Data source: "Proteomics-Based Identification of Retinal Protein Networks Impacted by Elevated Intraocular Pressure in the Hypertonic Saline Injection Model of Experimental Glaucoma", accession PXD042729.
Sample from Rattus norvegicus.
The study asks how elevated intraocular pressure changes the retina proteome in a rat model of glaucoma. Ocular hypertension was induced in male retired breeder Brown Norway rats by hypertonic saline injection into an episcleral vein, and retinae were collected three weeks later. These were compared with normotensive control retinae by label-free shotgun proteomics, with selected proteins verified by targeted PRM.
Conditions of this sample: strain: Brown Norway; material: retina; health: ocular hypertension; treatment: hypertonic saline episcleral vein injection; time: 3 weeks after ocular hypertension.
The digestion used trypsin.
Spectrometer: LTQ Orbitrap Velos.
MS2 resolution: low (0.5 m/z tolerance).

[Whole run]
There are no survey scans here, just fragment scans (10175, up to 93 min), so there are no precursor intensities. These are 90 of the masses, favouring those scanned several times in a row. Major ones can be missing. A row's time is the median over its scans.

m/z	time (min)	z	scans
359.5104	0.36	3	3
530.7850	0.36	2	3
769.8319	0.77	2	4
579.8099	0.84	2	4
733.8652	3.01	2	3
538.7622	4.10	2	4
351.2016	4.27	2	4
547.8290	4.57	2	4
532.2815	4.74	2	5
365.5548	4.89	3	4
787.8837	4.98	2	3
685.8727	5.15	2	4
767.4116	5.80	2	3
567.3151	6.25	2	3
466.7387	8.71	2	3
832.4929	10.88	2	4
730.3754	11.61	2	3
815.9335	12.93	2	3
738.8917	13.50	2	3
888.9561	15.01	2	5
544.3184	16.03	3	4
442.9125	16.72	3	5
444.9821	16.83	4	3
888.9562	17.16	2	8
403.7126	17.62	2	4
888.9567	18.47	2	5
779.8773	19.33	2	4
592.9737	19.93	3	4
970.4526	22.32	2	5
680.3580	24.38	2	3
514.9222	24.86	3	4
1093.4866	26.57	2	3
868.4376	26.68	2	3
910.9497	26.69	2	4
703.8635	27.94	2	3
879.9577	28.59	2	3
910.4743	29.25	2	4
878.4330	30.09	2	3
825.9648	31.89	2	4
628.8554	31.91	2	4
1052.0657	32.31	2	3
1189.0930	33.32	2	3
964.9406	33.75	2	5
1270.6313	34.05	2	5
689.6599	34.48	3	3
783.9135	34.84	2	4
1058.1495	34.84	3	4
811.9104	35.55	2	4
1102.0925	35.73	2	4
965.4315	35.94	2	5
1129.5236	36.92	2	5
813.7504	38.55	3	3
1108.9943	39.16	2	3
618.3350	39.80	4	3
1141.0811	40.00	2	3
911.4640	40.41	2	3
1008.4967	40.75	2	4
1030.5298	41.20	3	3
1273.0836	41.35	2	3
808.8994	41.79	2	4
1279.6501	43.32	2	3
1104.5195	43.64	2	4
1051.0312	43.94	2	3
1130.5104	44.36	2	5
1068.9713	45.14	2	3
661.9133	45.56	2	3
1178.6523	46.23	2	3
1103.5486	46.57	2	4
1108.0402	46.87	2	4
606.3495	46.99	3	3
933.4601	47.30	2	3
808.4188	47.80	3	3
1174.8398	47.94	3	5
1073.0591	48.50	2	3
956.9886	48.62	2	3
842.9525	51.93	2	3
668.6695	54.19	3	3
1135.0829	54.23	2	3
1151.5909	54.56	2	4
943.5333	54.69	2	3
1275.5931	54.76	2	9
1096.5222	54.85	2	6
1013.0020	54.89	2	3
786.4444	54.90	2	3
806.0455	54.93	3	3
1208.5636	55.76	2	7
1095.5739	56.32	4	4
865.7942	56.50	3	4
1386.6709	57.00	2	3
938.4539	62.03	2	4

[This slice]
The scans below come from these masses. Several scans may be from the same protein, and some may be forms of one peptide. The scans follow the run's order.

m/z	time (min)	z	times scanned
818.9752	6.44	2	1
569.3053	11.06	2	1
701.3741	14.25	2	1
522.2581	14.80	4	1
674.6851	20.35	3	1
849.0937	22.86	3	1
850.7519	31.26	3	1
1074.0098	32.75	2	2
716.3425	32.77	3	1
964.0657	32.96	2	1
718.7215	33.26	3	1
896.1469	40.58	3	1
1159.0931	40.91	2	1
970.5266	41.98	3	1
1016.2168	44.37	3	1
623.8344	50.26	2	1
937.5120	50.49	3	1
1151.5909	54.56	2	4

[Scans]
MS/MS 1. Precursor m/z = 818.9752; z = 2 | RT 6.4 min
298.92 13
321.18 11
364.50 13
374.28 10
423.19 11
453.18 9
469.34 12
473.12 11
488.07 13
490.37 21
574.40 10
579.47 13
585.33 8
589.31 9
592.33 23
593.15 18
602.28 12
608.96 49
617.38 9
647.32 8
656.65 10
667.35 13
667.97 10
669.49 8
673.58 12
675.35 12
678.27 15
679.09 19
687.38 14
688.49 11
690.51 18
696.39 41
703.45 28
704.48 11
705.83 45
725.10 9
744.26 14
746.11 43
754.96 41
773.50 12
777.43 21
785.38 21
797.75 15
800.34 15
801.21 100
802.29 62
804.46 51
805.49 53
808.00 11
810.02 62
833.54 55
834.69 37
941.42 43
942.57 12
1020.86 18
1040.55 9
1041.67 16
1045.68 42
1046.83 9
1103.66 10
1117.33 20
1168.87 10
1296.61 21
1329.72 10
Fragment assignments: 703.45 = y6, 804.46 = y7 +T, 1045.68 = y9 +LK, 592.33 = b5, 833.54 = b7 +LK, 574.40 = b5-H2O, 687.38 = b6-H2O, 810.02 = parent-H2O^2+, 704.48 = y6 isotope, 834.69 = b7 isotope, 1046.83 = y9 isotope
Call: IYLSDLKTSTRALR
Probability correct: 0.90

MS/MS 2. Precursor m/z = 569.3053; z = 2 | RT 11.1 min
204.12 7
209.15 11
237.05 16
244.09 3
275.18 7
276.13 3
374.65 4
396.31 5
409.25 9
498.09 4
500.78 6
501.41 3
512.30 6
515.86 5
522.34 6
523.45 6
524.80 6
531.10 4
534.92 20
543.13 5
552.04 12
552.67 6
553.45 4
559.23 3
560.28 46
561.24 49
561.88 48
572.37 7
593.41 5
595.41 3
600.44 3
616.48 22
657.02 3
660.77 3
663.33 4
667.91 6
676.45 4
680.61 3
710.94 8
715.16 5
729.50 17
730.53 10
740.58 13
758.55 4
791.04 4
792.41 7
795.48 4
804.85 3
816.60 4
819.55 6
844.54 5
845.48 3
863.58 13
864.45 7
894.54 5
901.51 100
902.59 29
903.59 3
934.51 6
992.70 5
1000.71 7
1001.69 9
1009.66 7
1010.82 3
Fragment assignments: 204.12 = y2 +GK, 275.18 = y3 +A, 559.23 = y6 +NVA, 616.48 = y7 +G, 729.50 = y8 +L, 844.54 = y9 +D, 901.51 = y10 +G, 1000.71 = y11 +V, 237.05 = b2 +HV, 409.25 = b4 +GD, 522.34 = b5 +L, 792.41 = b8 +GNV, 863.58 = b9 +A, 934.51 = b10 +A, 676.45 = b7-NH3, 209.15 = a2, 560.28 = parent-H2O^2+, 730.53 = y8 isotope, 864.45 = b9 isotope, 902.59 = y10 isotope
Call: HVGDLGNVAAGK
Probability correct: 0.99

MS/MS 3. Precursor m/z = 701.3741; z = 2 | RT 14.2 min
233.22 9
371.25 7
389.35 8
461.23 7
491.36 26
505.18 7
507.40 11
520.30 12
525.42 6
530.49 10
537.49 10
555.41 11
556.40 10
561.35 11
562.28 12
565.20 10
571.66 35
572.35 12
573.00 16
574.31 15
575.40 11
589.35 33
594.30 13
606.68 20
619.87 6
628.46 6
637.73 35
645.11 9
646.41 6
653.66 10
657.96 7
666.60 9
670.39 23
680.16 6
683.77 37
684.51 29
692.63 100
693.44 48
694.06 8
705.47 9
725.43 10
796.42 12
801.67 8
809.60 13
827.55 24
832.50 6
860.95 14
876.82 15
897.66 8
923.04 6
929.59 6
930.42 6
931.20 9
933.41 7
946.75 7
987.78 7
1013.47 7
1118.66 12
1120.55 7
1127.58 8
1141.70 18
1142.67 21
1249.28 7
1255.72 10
Fragment assignments: 525.42 = y4, 725.43 = y6 +AE, 796.42 = y7 +A, 897.66 = y8 +T, 1141.70 = y10 +ED, 571.66 = y10^2+, 505.18 = b4, 1118.66 = b10, 1255.72 = b11 +H, 233.22 = a2, 692.63 = parent-H2O^2+
Call: FIEDTAAEKLHK
Probability correct: 0.99

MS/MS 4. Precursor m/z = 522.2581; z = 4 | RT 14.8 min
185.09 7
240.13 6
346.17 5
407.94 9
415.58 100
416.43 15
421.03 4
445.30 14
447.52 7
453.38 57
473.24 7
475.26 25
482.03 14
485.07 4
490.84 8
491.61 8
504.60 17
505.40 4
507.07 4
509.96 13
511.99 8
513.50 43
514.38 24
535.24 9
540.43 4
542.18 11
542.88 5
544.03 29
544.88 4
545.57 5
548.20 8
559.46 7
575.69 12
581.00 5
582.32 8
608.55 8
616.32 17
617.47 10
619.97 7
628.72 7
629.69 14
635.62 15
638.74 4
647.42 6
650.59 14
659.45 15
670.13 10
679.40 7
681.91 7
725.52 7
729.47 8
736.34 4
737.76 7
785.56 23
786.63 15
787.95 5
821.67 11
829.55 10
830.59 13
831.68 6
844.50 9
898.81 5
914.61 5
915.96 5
Compared with scan 2, this peptide measures about 948.41 Da heavier. The peaks in common include scan 2's y6, y7, y8 and y9.
Fragment assignments: 346.17 = y4, 445.30 = y5 +V, 559.46 = y6 +N, 616.32 = y7 +G, 729.47 = y8 +L, 844.50 = y9 +D, 650.59 = y20^3+, 535.24 = b6, 544.03 = b10^2+, 679.40 = b13^2+ +VGD, 453.38 = b13^3+, 821.67 = b16^2+ +LGN, 475.26 = b9^2+ or y14^3+
Call: HGGPADEERHVGDLGNVAAGK
Probability correct: 0.99

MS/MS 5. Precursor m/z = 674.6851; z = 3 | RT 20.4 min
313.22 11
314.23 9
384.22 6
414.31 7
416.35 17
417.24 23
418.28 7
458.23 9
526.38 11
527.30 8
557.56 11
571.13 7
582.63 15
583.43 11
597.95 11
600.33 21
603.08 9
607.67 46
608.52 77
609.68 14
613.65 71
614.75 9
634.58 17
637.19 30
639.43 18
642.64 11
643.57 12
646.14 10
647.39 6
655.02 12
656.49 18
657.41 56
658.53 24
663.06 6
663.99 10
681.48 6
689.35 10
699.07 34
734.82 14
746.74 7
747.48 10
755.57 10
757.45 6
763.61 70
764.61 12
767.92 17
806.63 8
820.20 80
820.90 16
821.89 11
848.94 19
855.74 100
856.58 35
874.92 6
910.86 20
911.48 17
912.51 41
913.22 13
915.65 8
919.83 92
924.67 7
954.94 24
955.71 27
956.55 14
Fragment assignments: 646.14 = y5, 911.48 = y7 +QH, 634.58 = y10^2+ +LRS, 699.07 = y11^2+ +E, 763.61 = y12^2+ +E, 820.20 = y13^2+ +L, 855.74 = y14^2+ +A, 919.83 = y15^2+ +Q, 613.65 = y15^3+, 954.94 = y16^2+ +A, 313.22 = b3 +IAQ, 746.74 = b13^2+, 874.92 = b15^2+ +EQ, 924.67 = b16^2+ +V, 915.65 = b16-H2O^2+
Call: IAQALEELRSQHDEQVR
Probability correct: 0.99

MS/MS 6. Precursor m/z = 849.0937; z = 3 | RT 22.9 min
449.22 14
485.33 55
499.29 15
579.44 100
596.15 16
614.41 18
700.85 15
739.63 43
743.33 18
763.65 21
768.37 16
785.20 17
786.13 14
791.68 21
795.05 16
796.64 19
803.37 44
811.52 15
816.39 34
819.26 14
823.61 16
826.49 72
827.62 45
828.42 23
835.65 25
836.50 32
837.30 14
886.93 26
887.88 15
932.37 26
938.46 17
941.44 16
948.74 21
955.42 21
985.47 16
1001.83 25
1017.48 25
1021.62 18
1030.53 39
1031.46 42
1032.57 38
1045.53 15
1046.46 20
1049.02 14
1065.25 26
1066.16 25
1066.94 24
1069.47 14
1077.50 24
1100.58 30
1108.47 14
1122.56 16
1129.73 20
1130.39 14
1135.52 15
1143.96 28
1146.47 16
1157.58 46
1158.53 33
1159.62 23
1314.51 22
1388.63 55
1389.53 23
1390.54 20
Fragment assignments: 485.33 = y4, 826.49 = y7 +PED, 1157.58 = y10 +PYA, 579.44 = y10^2+, 700.85 = y13^2+ +GGE, 886.93 = y16^2+ +VLC(+57.02), 1001.83 = y19^2+ +GAT, 1130.39 = y21^2+ +EQ, 796.64 = y22^3+ +K, 985.47 = b10, 1388.63 = b14, 743.33 = b15^2+ +P, 1031.46 = b20^2+, 1143.96 = b22^2+ +PK, 827.62 = y7 isotope, 1158.53 = y10 isotope, 1389.53 = b14 isotope
Call: SAKEQGATVLC(+57.02)GGEPYAPEDPKLK
Probability correct: 0.99

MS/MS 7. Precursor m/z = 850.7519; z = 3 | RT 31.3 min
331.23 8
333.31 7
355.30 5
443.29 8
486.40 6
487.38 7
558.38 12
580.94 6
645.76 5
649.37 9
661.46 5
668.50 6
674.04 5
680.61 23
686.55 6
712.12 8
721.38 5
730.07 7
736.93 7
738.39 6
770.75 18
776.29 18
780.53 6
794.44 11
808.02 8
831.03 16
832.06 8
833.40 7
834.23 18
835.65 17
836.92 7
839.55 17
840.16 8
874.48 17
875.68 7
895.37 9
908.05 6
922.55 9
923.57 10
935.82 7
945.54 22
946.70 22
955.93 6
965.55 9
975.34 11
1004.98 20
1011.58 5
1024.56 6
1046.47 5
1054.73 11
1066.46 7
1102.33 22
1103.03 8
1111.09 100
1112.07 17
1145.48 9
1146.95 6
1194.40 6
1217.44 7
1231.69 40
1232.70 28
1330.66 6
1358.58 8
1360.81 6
Fragment assignments: nothing assigned
Call: not identified

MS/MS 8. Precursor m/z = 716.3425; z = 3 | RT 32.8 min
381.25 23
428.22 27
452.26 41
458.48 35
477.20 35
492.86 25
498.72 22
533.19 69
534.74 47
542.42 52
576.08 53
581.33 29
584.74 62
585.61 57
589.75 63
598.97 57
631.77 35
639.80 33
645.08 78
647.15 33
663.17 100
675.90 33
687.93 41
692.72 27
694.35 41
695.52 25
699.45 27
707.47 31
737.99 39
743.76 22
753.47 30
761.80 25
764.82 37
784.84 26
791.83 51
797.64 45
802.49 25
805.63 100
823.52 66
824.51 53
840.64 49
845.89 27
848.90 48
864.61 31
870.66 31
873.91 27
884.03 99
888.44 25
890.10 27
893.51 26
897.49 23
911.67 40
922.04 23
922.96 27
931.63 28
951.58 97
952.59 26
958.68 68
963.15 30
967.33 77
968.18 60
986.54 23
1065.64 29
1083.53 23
Fragment assignments: 381.25 = y3 +FSK, 452.26 = y4 +A, 694.35 = y6 +EL, 823.52 = y7 +E, 951.58 = y8 +Q, 845.89 = y14^2+, 967.33 = y16^2+ +LE, 498.72 = b8^2+, 1083.53 = b9 +S, 542.42 = b9^2+, 598.97 = b10^2+ +L, 663.17 = b11^2+ +Q, 791.83 = b13^2+ +EE, 884.03 = b15^2+ +LA, 952.59 = y8 isotope
Call: VDLENHC(+57.02)QSLQEELAFSK
Probability correct: 0.99

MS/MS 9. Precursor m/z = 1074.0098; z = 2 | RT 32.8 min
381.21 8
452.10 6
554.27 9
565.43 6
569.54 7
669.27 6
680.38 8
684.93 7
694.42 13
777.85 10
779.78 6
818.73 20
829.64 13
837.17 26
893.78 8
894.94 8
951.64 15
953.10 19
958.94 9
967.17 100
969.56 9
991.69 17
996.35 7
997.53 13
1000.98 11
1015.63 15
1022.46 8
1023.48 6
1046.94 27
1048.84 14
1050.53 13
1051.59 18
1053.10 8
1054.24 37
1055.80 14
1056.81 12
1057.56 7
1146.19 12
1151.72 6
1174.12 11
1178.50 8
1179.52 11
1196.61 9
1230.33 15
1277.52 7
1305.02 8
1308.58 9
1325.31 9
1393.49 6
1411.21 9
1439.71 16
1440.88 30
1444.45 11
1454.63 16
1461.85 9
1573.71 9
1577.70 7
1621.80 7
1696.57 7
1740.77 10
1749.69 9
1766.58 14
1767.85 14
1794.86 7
The same neutral mass as scan 8, in a different charge state and at about the same time. The peaks in common include that scan's y3, y4, y6, y8 and y16^2+.
Fragment assignments: 381.21 = y3 +FSK, 452.10 = y4 +A, 565.43 = y5 +L, 694.42 = y6 +E, 951.64 = y8 +QE, 1151.72 = y10 +SL, 1439.71 = y12 +C(+57.02)Q, 967.17 = y16^2+, 996.35 = b8, 1196.61 = b10 +SL, 1000.98 = b17^2+, 1015.63 = y17-H2O^2+, 554.27 = b5-NH3, 1178.50 = b10-H2O, 1179.52 = b10-NH3, 1749.69 = b15-NH3, 680.38 = a6
Call: VDLENHC(+57.02)QSLQEELAFSK
Probability correct: 0.99

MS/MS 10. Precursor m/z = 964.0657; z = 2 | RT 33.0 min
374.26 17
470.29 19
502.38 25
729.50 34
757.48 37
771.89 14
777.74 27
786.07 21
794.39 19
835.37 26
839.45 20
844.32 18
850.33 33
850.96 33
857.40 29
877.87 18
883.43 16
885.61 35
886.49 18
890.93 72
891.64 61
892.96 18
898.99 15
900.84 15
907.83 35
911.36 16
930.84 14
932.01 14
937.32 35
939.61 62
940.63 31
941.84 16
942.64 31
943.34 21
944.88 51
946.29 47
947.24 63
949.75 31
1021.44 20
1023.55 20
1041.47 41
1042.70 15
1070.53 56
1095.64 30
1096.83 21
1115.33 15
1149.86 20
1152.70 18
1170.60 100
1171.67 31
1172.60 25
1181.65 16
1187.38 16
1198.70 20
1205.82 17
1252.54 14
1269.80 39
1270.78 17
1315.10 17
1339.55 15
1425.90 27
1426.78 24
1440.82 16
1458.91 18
Fragment assignments: 374.26 = y3 +NLK, 502.38 = y4 +K, 729.50 = y6 +NL, 857.40 = y7 +Q, 1041.47 = y9 +AL, 1170.60 = y10 +E, 1269.80 = y11 +V, 786.07 = y14^2+ +LST, 907.83 = y16^2+ +KD, 470.29 = b4, 757.48 = b7 +STV, 1070.53 = b10 +EAL, 1198.70 = b11 +Q, 1425.90 = b13 +NL, 839.45 = y7-H2O, 1152.70 = y10-H2O, 1440.82 = y13-NH3, 1181.65 = b11-NH3, 1171.67 = y10 isotope, 1270.78 = y11 isotope, 1426.78 = b13 isotope
Call: IKDLSTVEALQNLKNLK
Probability correct: 0.99

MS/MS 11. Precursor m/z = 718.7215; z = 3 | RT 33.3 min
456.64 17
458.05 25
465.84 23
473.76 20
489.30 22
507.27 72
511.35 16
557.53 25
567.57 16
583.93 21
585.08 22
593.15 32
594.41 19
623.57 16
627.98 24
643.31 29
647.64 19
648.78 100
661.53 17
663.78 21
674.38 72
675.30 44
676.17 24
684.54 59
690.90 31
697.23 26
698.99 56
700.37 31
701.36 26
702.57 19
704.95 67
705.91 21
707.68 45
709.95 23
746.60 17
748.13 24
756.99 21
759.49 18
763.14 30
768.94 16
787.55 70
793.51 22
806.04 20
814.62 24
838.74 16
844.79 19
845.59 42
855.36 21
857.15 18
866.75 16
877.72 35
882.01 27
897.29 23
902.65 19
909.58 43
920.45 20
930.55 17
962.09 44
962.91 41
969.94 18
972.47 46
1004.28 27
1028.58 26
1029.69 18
Fragment assignments: 489.30 = y4, 674.38 = y6 +GK, 787.55 = y7 +I, 1028.58 = y10 +GAL, 507.27 = b9^2+, 627.98 = b12^2+ +IGA, 684.54 = b13^2+ +L, 962.09 = b18^2+, 1029.69 = y10 isotope
Call: SQEGRPMQVIGALIGKQEGR
Probability correct: 0.99

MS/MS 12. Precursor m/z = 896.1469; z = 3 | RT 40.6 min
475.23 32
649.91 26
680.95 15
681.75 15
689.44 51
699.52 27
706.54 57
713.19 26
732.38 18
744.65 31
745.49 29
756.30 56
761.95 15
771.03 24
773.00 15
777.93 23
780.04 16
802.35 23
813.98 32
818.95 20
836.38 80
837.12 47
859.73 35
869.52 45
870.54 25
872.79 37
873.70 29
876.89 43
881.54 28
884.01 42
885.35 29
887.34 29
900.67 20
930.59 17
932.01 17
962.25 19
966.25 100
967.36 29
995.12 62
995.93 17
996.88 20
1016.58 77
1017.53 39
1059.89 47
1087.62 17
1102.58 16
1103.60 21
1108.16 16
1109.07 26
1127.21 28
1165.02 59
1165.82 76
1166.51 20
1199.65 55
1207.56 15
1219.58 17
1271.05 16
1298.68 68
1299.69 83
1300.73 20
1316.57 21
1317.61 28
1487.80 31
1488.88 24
Fragment assignments: 699.52 = y6, 756.30 = y7 +G, 869.52 = y8 +I, 1016.58 = y9 +F, 1487.80 = y13, 744.65 = y13^2+, 1199.65 = b11, 966.25 = b17^2+, 1108.16 = b20^2+ +GNL, 1165.02 = b21^2+ +N, 900.67 = b16-H2O^2+ or b8, 870.54 = y8 isotope, 1017.53 = y9 isotope, 1488.88 = y13 isotope
Call: KQKIEGSEPTTPFNLFIGNLNPNK
Probability correct: 0.90

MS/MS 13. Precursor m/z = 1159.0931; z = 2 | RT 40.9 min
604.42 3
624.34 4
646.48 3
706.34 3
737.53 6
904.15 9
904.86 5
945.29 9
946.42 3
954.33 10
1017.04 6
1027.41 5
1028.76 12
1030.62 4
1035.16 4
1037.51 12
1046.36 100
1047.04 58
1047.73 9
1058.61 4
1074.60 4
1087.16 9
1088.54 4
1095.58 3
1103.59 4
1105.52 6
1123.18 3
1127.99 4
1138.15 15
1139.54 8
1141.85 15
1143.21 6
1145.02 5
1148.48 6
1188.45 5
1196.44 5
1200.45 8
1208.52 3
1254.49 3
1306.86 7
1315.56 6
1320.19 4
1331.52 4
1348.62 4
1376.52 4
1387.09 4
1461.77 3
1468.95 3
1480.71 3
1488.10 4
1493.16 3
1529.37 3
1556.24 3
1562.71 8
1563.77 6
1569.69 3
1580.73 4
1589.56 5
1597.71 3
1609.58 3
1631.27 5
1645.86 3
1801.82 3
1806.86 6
Fragment assignments: nothing assigned
Call: none found

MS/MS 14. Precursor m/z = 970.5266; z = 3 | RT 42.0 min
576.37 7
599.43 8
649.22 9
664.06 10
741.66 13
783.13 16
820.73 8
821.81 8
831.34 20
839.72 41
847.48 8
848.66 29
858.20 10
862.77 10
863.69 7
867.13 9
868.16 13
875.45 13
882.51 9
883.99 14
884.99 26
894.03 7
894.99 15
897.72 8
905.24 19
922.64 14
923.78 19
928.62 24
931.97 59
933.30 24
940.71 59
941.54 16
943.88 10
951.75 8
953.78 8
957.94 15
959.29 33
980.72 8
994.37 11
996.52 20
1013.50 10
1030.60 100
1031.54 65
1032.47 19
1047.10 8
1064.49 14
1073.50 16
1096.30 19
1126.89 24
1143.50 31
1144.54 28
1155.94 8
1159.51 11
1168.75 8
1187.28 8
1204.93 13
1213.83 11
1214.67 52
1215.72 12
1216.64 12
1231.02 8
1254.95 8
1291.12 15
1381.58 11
Fragment assignments: 1030.60 = y9, 1143.50 = y10 +L, 1214.67 = y11 +A, 994.37 = y19^2+, 1291.12 = y25^2+, 599.43 = b5, 1168.75 = b12, 741.66 = b15^2+ +QGQ, 848.66 = b17^2+ +TI, 883.99 = b18^2+ +A, 940.71 = b19^2+ +L, 1013.50 = y9-NH3, 839.72 = b17-H2O^2+, 931.97 = b19-H2O^2+ or b19-NH3^2+, 1031.54 = y9 isotope, 1215.72 = y11 isotope
Call: QTVNRGPGLGSTQGQTIALPAQGLIEFR
Probability correct: 0.90

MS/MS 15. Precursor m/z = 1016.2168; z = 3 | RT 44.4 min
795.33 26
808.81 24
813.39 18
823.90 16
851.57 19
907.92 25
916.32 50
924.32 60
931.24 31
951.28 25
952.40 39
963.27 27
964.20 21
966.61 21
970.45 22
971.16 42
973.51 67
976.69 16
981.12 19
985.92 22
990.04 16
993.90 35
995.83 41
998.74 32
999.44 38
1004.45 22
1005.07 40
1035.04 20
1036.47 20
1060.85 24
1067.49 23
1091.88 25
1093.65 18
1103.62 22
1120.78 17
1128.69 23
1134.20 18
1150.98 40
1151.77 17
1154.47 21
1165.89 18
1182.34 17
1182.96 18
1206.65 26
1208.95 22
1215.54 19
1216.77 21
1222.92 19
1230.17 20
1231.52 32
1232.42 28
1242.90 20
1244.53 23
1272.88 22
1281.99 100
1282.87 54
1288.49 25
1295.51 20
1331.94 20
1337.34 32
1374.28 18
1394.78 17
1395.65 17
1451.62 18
Fragment assignments: 1231.52 = y22^2+, 1281.99 = y23^2+ +T, 916.32 = b16^2+, 973.51 = b17^2+ +L, 1216.77 = b22^2+, 1337.34 = b24^2+ +LQ, 1215.54 = y11 or b11-H2O
Call: C(+57.02)PNLTYLNLSGNKIKDLSTVEALQNLK
Probability correct: 0.90

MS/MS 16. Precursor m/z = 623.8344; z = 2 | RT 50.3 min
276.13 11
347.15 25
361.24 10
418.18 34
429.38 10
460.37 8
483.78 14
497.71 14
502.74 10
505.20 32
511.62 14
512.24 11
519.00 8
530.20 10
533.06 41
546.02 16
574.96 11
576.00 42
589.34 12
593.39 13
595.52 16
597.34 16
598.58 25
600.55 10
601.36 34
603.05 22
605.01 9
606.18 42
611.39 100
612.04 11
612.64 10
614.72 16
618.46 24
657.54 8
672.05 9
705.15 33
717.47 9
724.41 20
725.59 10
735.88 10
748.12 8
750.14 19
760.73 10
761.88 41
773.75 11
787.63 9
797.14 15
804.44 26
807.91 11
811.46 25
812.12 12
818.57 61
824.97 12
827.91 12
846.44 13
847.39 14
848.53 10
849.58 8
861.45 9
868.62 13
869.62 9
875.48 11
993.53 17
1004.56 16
Fragment assignments: 361.24 = y2 +WR, 418.18 = y3 +G, 505.20 = y4 +S, 618.46 = y5 +L, 717.47 = y6 +V, 818.57 = y7 +T, 1004.56 = y8 +W, 429.38 = b3 +ELW, 530.20 = b4 +T, 512.24 = b4-H2O, 611.39 = b5-H2O, 724.41 = b6-H2O, 811.46 = b7-H2O, 614.72 = parent-H2O^2+, 725.59 = b6-H2O isotope
Call: ELWTVLSGWR
Probability correct: 0.99

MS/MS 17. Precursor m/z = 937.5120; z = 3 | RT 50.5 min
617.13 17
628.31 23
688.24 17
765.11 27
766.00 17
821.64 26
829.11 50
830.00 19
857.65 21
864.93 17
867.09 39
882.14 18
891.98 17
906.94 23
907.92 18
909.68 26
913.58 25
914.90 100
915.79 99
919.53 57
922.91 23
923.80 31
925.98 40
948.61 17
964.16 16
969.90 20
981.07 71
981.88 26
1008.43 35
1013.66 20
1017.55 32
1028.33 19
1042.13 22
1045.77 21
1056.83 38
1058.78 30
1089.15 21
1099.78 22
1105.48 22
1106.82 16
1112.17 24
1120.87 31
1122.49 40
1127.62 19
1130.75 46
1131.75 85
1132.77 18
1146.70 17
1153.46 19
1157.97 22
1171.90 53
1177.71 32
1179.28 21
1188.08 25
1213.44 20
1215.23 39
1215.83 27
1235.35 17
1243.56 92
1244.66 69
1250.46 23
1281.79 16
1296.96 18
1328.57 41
Fragment assignments: 857.65 = y16^2+, 1120.87 = y21^2+, 1171.90 = y22^2+ +T, 1215.23 = y23^2+ +S, 1243.56 = y24^2+ +G, 1328.57 = y26^2+ +GL, 1281.79 = b14
Call: GPGLGSTQGQTIALPAQ(+0.98)GLIEFRDALAK
Probability correct: 0.25
Lower-ranked matches: GPGLGSTQ(+0.98)GQTIALPAQGLIEFRDALAK, probability 0.25; GPGLGSTQGQ(+0.98)TIALPAQGLIEFRDALAK, probability 0.25; GPGLGSTQGQTIALPAQGLIEFRDALAK as its M+1 isotope, probability 0.10

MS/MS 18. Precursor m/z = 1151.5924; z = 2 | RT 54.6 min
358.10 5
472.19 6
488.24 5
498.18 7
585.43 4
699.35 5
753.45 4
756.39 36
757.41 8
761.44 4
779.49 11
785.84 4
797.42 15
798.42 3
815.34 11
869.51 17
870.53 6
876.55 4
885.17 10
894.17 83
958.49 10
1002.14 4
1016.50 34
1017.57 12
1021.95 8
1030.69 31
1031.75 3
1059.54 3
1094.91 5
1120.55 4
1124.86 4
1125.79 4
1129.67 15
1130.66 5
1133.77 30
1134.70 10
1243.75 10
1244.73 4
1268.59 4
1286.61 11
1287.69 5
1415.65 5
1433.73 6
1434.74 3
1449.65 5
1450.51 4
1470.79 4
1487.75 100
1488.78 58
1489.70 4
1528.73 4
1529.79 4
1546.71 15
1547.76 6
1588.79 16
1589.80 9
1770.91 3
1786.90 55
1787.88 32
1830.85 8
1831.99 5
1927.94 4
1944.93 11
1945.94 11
Relative to scan 12, the neutral mass is about 384.25 Da lighter. The peaks in common include that scan's y6, y7, y8, y9 and y13. Moved by the same mass: that scan's b11 to 815.34 (b8 here).
Fragment assignments: 358.10 = y3 +PNK, 472.19 = y4 +N, 585.43 = y5 +L, 699.35 = y6 +N, 756.39 = y7 +G, 869.51 = y8 +I, 1016.50 = y9 +F, 1129.67 = y10 +L, 1243.75 = y11 +N, 1487.75 = y13 +PF, 1588.79 = y14 +T, 1786.90 = y16 +PT, 894.17 = y16^2+, 958.49 = y17^2+ +E, 1002.14 = y18^2+ +S, 1030.69 = y19^2+ +G, 815.34 = b8, 1059.54 = b10 +PF, 1286.61 = b12 +NL, 1433.73 = b13 +F, 1546.71 = b14 +I, 1830.85 = b17 +GNL, 1944.93 = b18 +N, 1470.79 = y13-NH3, 785.84 = y14-H2O^2+, 885.17 = y16-H2O^2+, 498.18 = b5-H2O, 797.42 = b8-H2O, 1268.59 = b12-H2O, 1415.65 = b13-H2O, 1528.73 = b14-H2O, 1927.94 = b18-NH3, 488.24 = a5, 1021.95 = y19-H2O^2+ or y19-NH3^2+, 757.41 = y7 isotope, 798.42 = b8-H2O isotope, 870.53 = y8 isotope, 1017.57 = y9 isotope, 1130.66 = y10 isotope, 1244.73 = y11 isotope, 1287.69 = b12 isotope, 1434.74 = b13 isotope, 1488.78 = y13 isotope, 1547.76 = b14 isotope, 1589.80 = y14 isotope, 1787.88 = y16 isotope, 1831.99 = b17 isotope, 1945.94 = b18 isotope
Call: IEGSEPTTPFNLFIGNLNPNK
Probability correct: 0.99

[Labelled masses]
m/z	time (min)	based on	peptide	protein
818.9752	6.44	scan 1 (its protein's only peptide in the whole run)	IYLSDLKTSTRALR	AVGR3 (rests on one peptide)
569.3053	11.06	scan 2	HVGDLGNVAAGK	Sod1
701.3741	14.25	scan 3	FIEDTAAEKLHK	Acy1a
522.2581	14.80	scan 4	HGGPADEERHVGDLGNVAAGK	Sod1
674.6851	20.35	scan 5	IAQALEELRSQHDEQVR	Lmnb2
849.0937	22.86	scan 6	SAKEQGATVLC(+57.02)GGEPYAPEDPKLK	Aldh9a1
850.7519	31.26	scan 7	unknown	-
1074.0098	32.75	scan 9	VDLENHC(+57.02)QSLQEELAFSK	Lmnb2
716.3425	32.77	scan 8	VDLENHC(+57.02)QSLQEELAFSK	Lmnb2
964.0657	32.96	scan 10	IKDLSTVEALQNLKNLK	Anp32e
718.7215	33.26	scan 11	SQEGRPMQVIGALIGKQEGR	Cops6
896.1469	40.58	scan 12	KQKIEGSEPTTPFNLFIGNLNPNK	Ncl
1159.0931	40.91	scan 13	unknown	-
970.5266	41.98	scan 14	QTVNRGPGLGSTQGQTIALPAQGLIEFR	RCG49429 (A6J305)
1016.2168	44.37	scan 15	C(+57.02)PNLTYLNLSGNKIKDLSTVEALQNLK	Anp32e
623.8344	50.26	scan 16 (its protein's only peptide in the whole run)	ELWTVLSGWR	Sri (rests on one peptide)
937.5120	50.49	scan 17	GPGLGSTQGQTIALPAQ(+0.98)GLIEFRDALAK (modification uncertain)	RCG49429 (A6J305)
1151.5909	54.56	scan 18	IEGSEPTTPFNLFIGNLNPNK	Ncl

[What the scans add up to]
- Scans 2 and 4: 2 peptides of Superoxide dismutase [Cu-Zn] (Sod1, P07632). These scans cover residues 72-92 of its 154 residues.
- Scans 5, 8 and 9: 2 peptides of Lamin B2 (Lmnb2, A0A8I5ZMS1). These scans cover residues 202-219 and 252-268 of its 585 residues.
- Scans 10 and 15: 2 peptides of Acidic leucine-rich nuclear phosphoprotein 32 family member E (Anp32e, Q5XIE0). These scans cover residues 87-116 of its 258 residues.
- Scans 12 and 18: 2 peptides of Nucleolin (Ncl, P13383). These scans cover residues 299-322 of its 713 residues.
- Scans 14 and 17: 2 peptides of RCG49429 (rCG_49429, A6J305). These scans cover residues 69-101 of its 219 residues.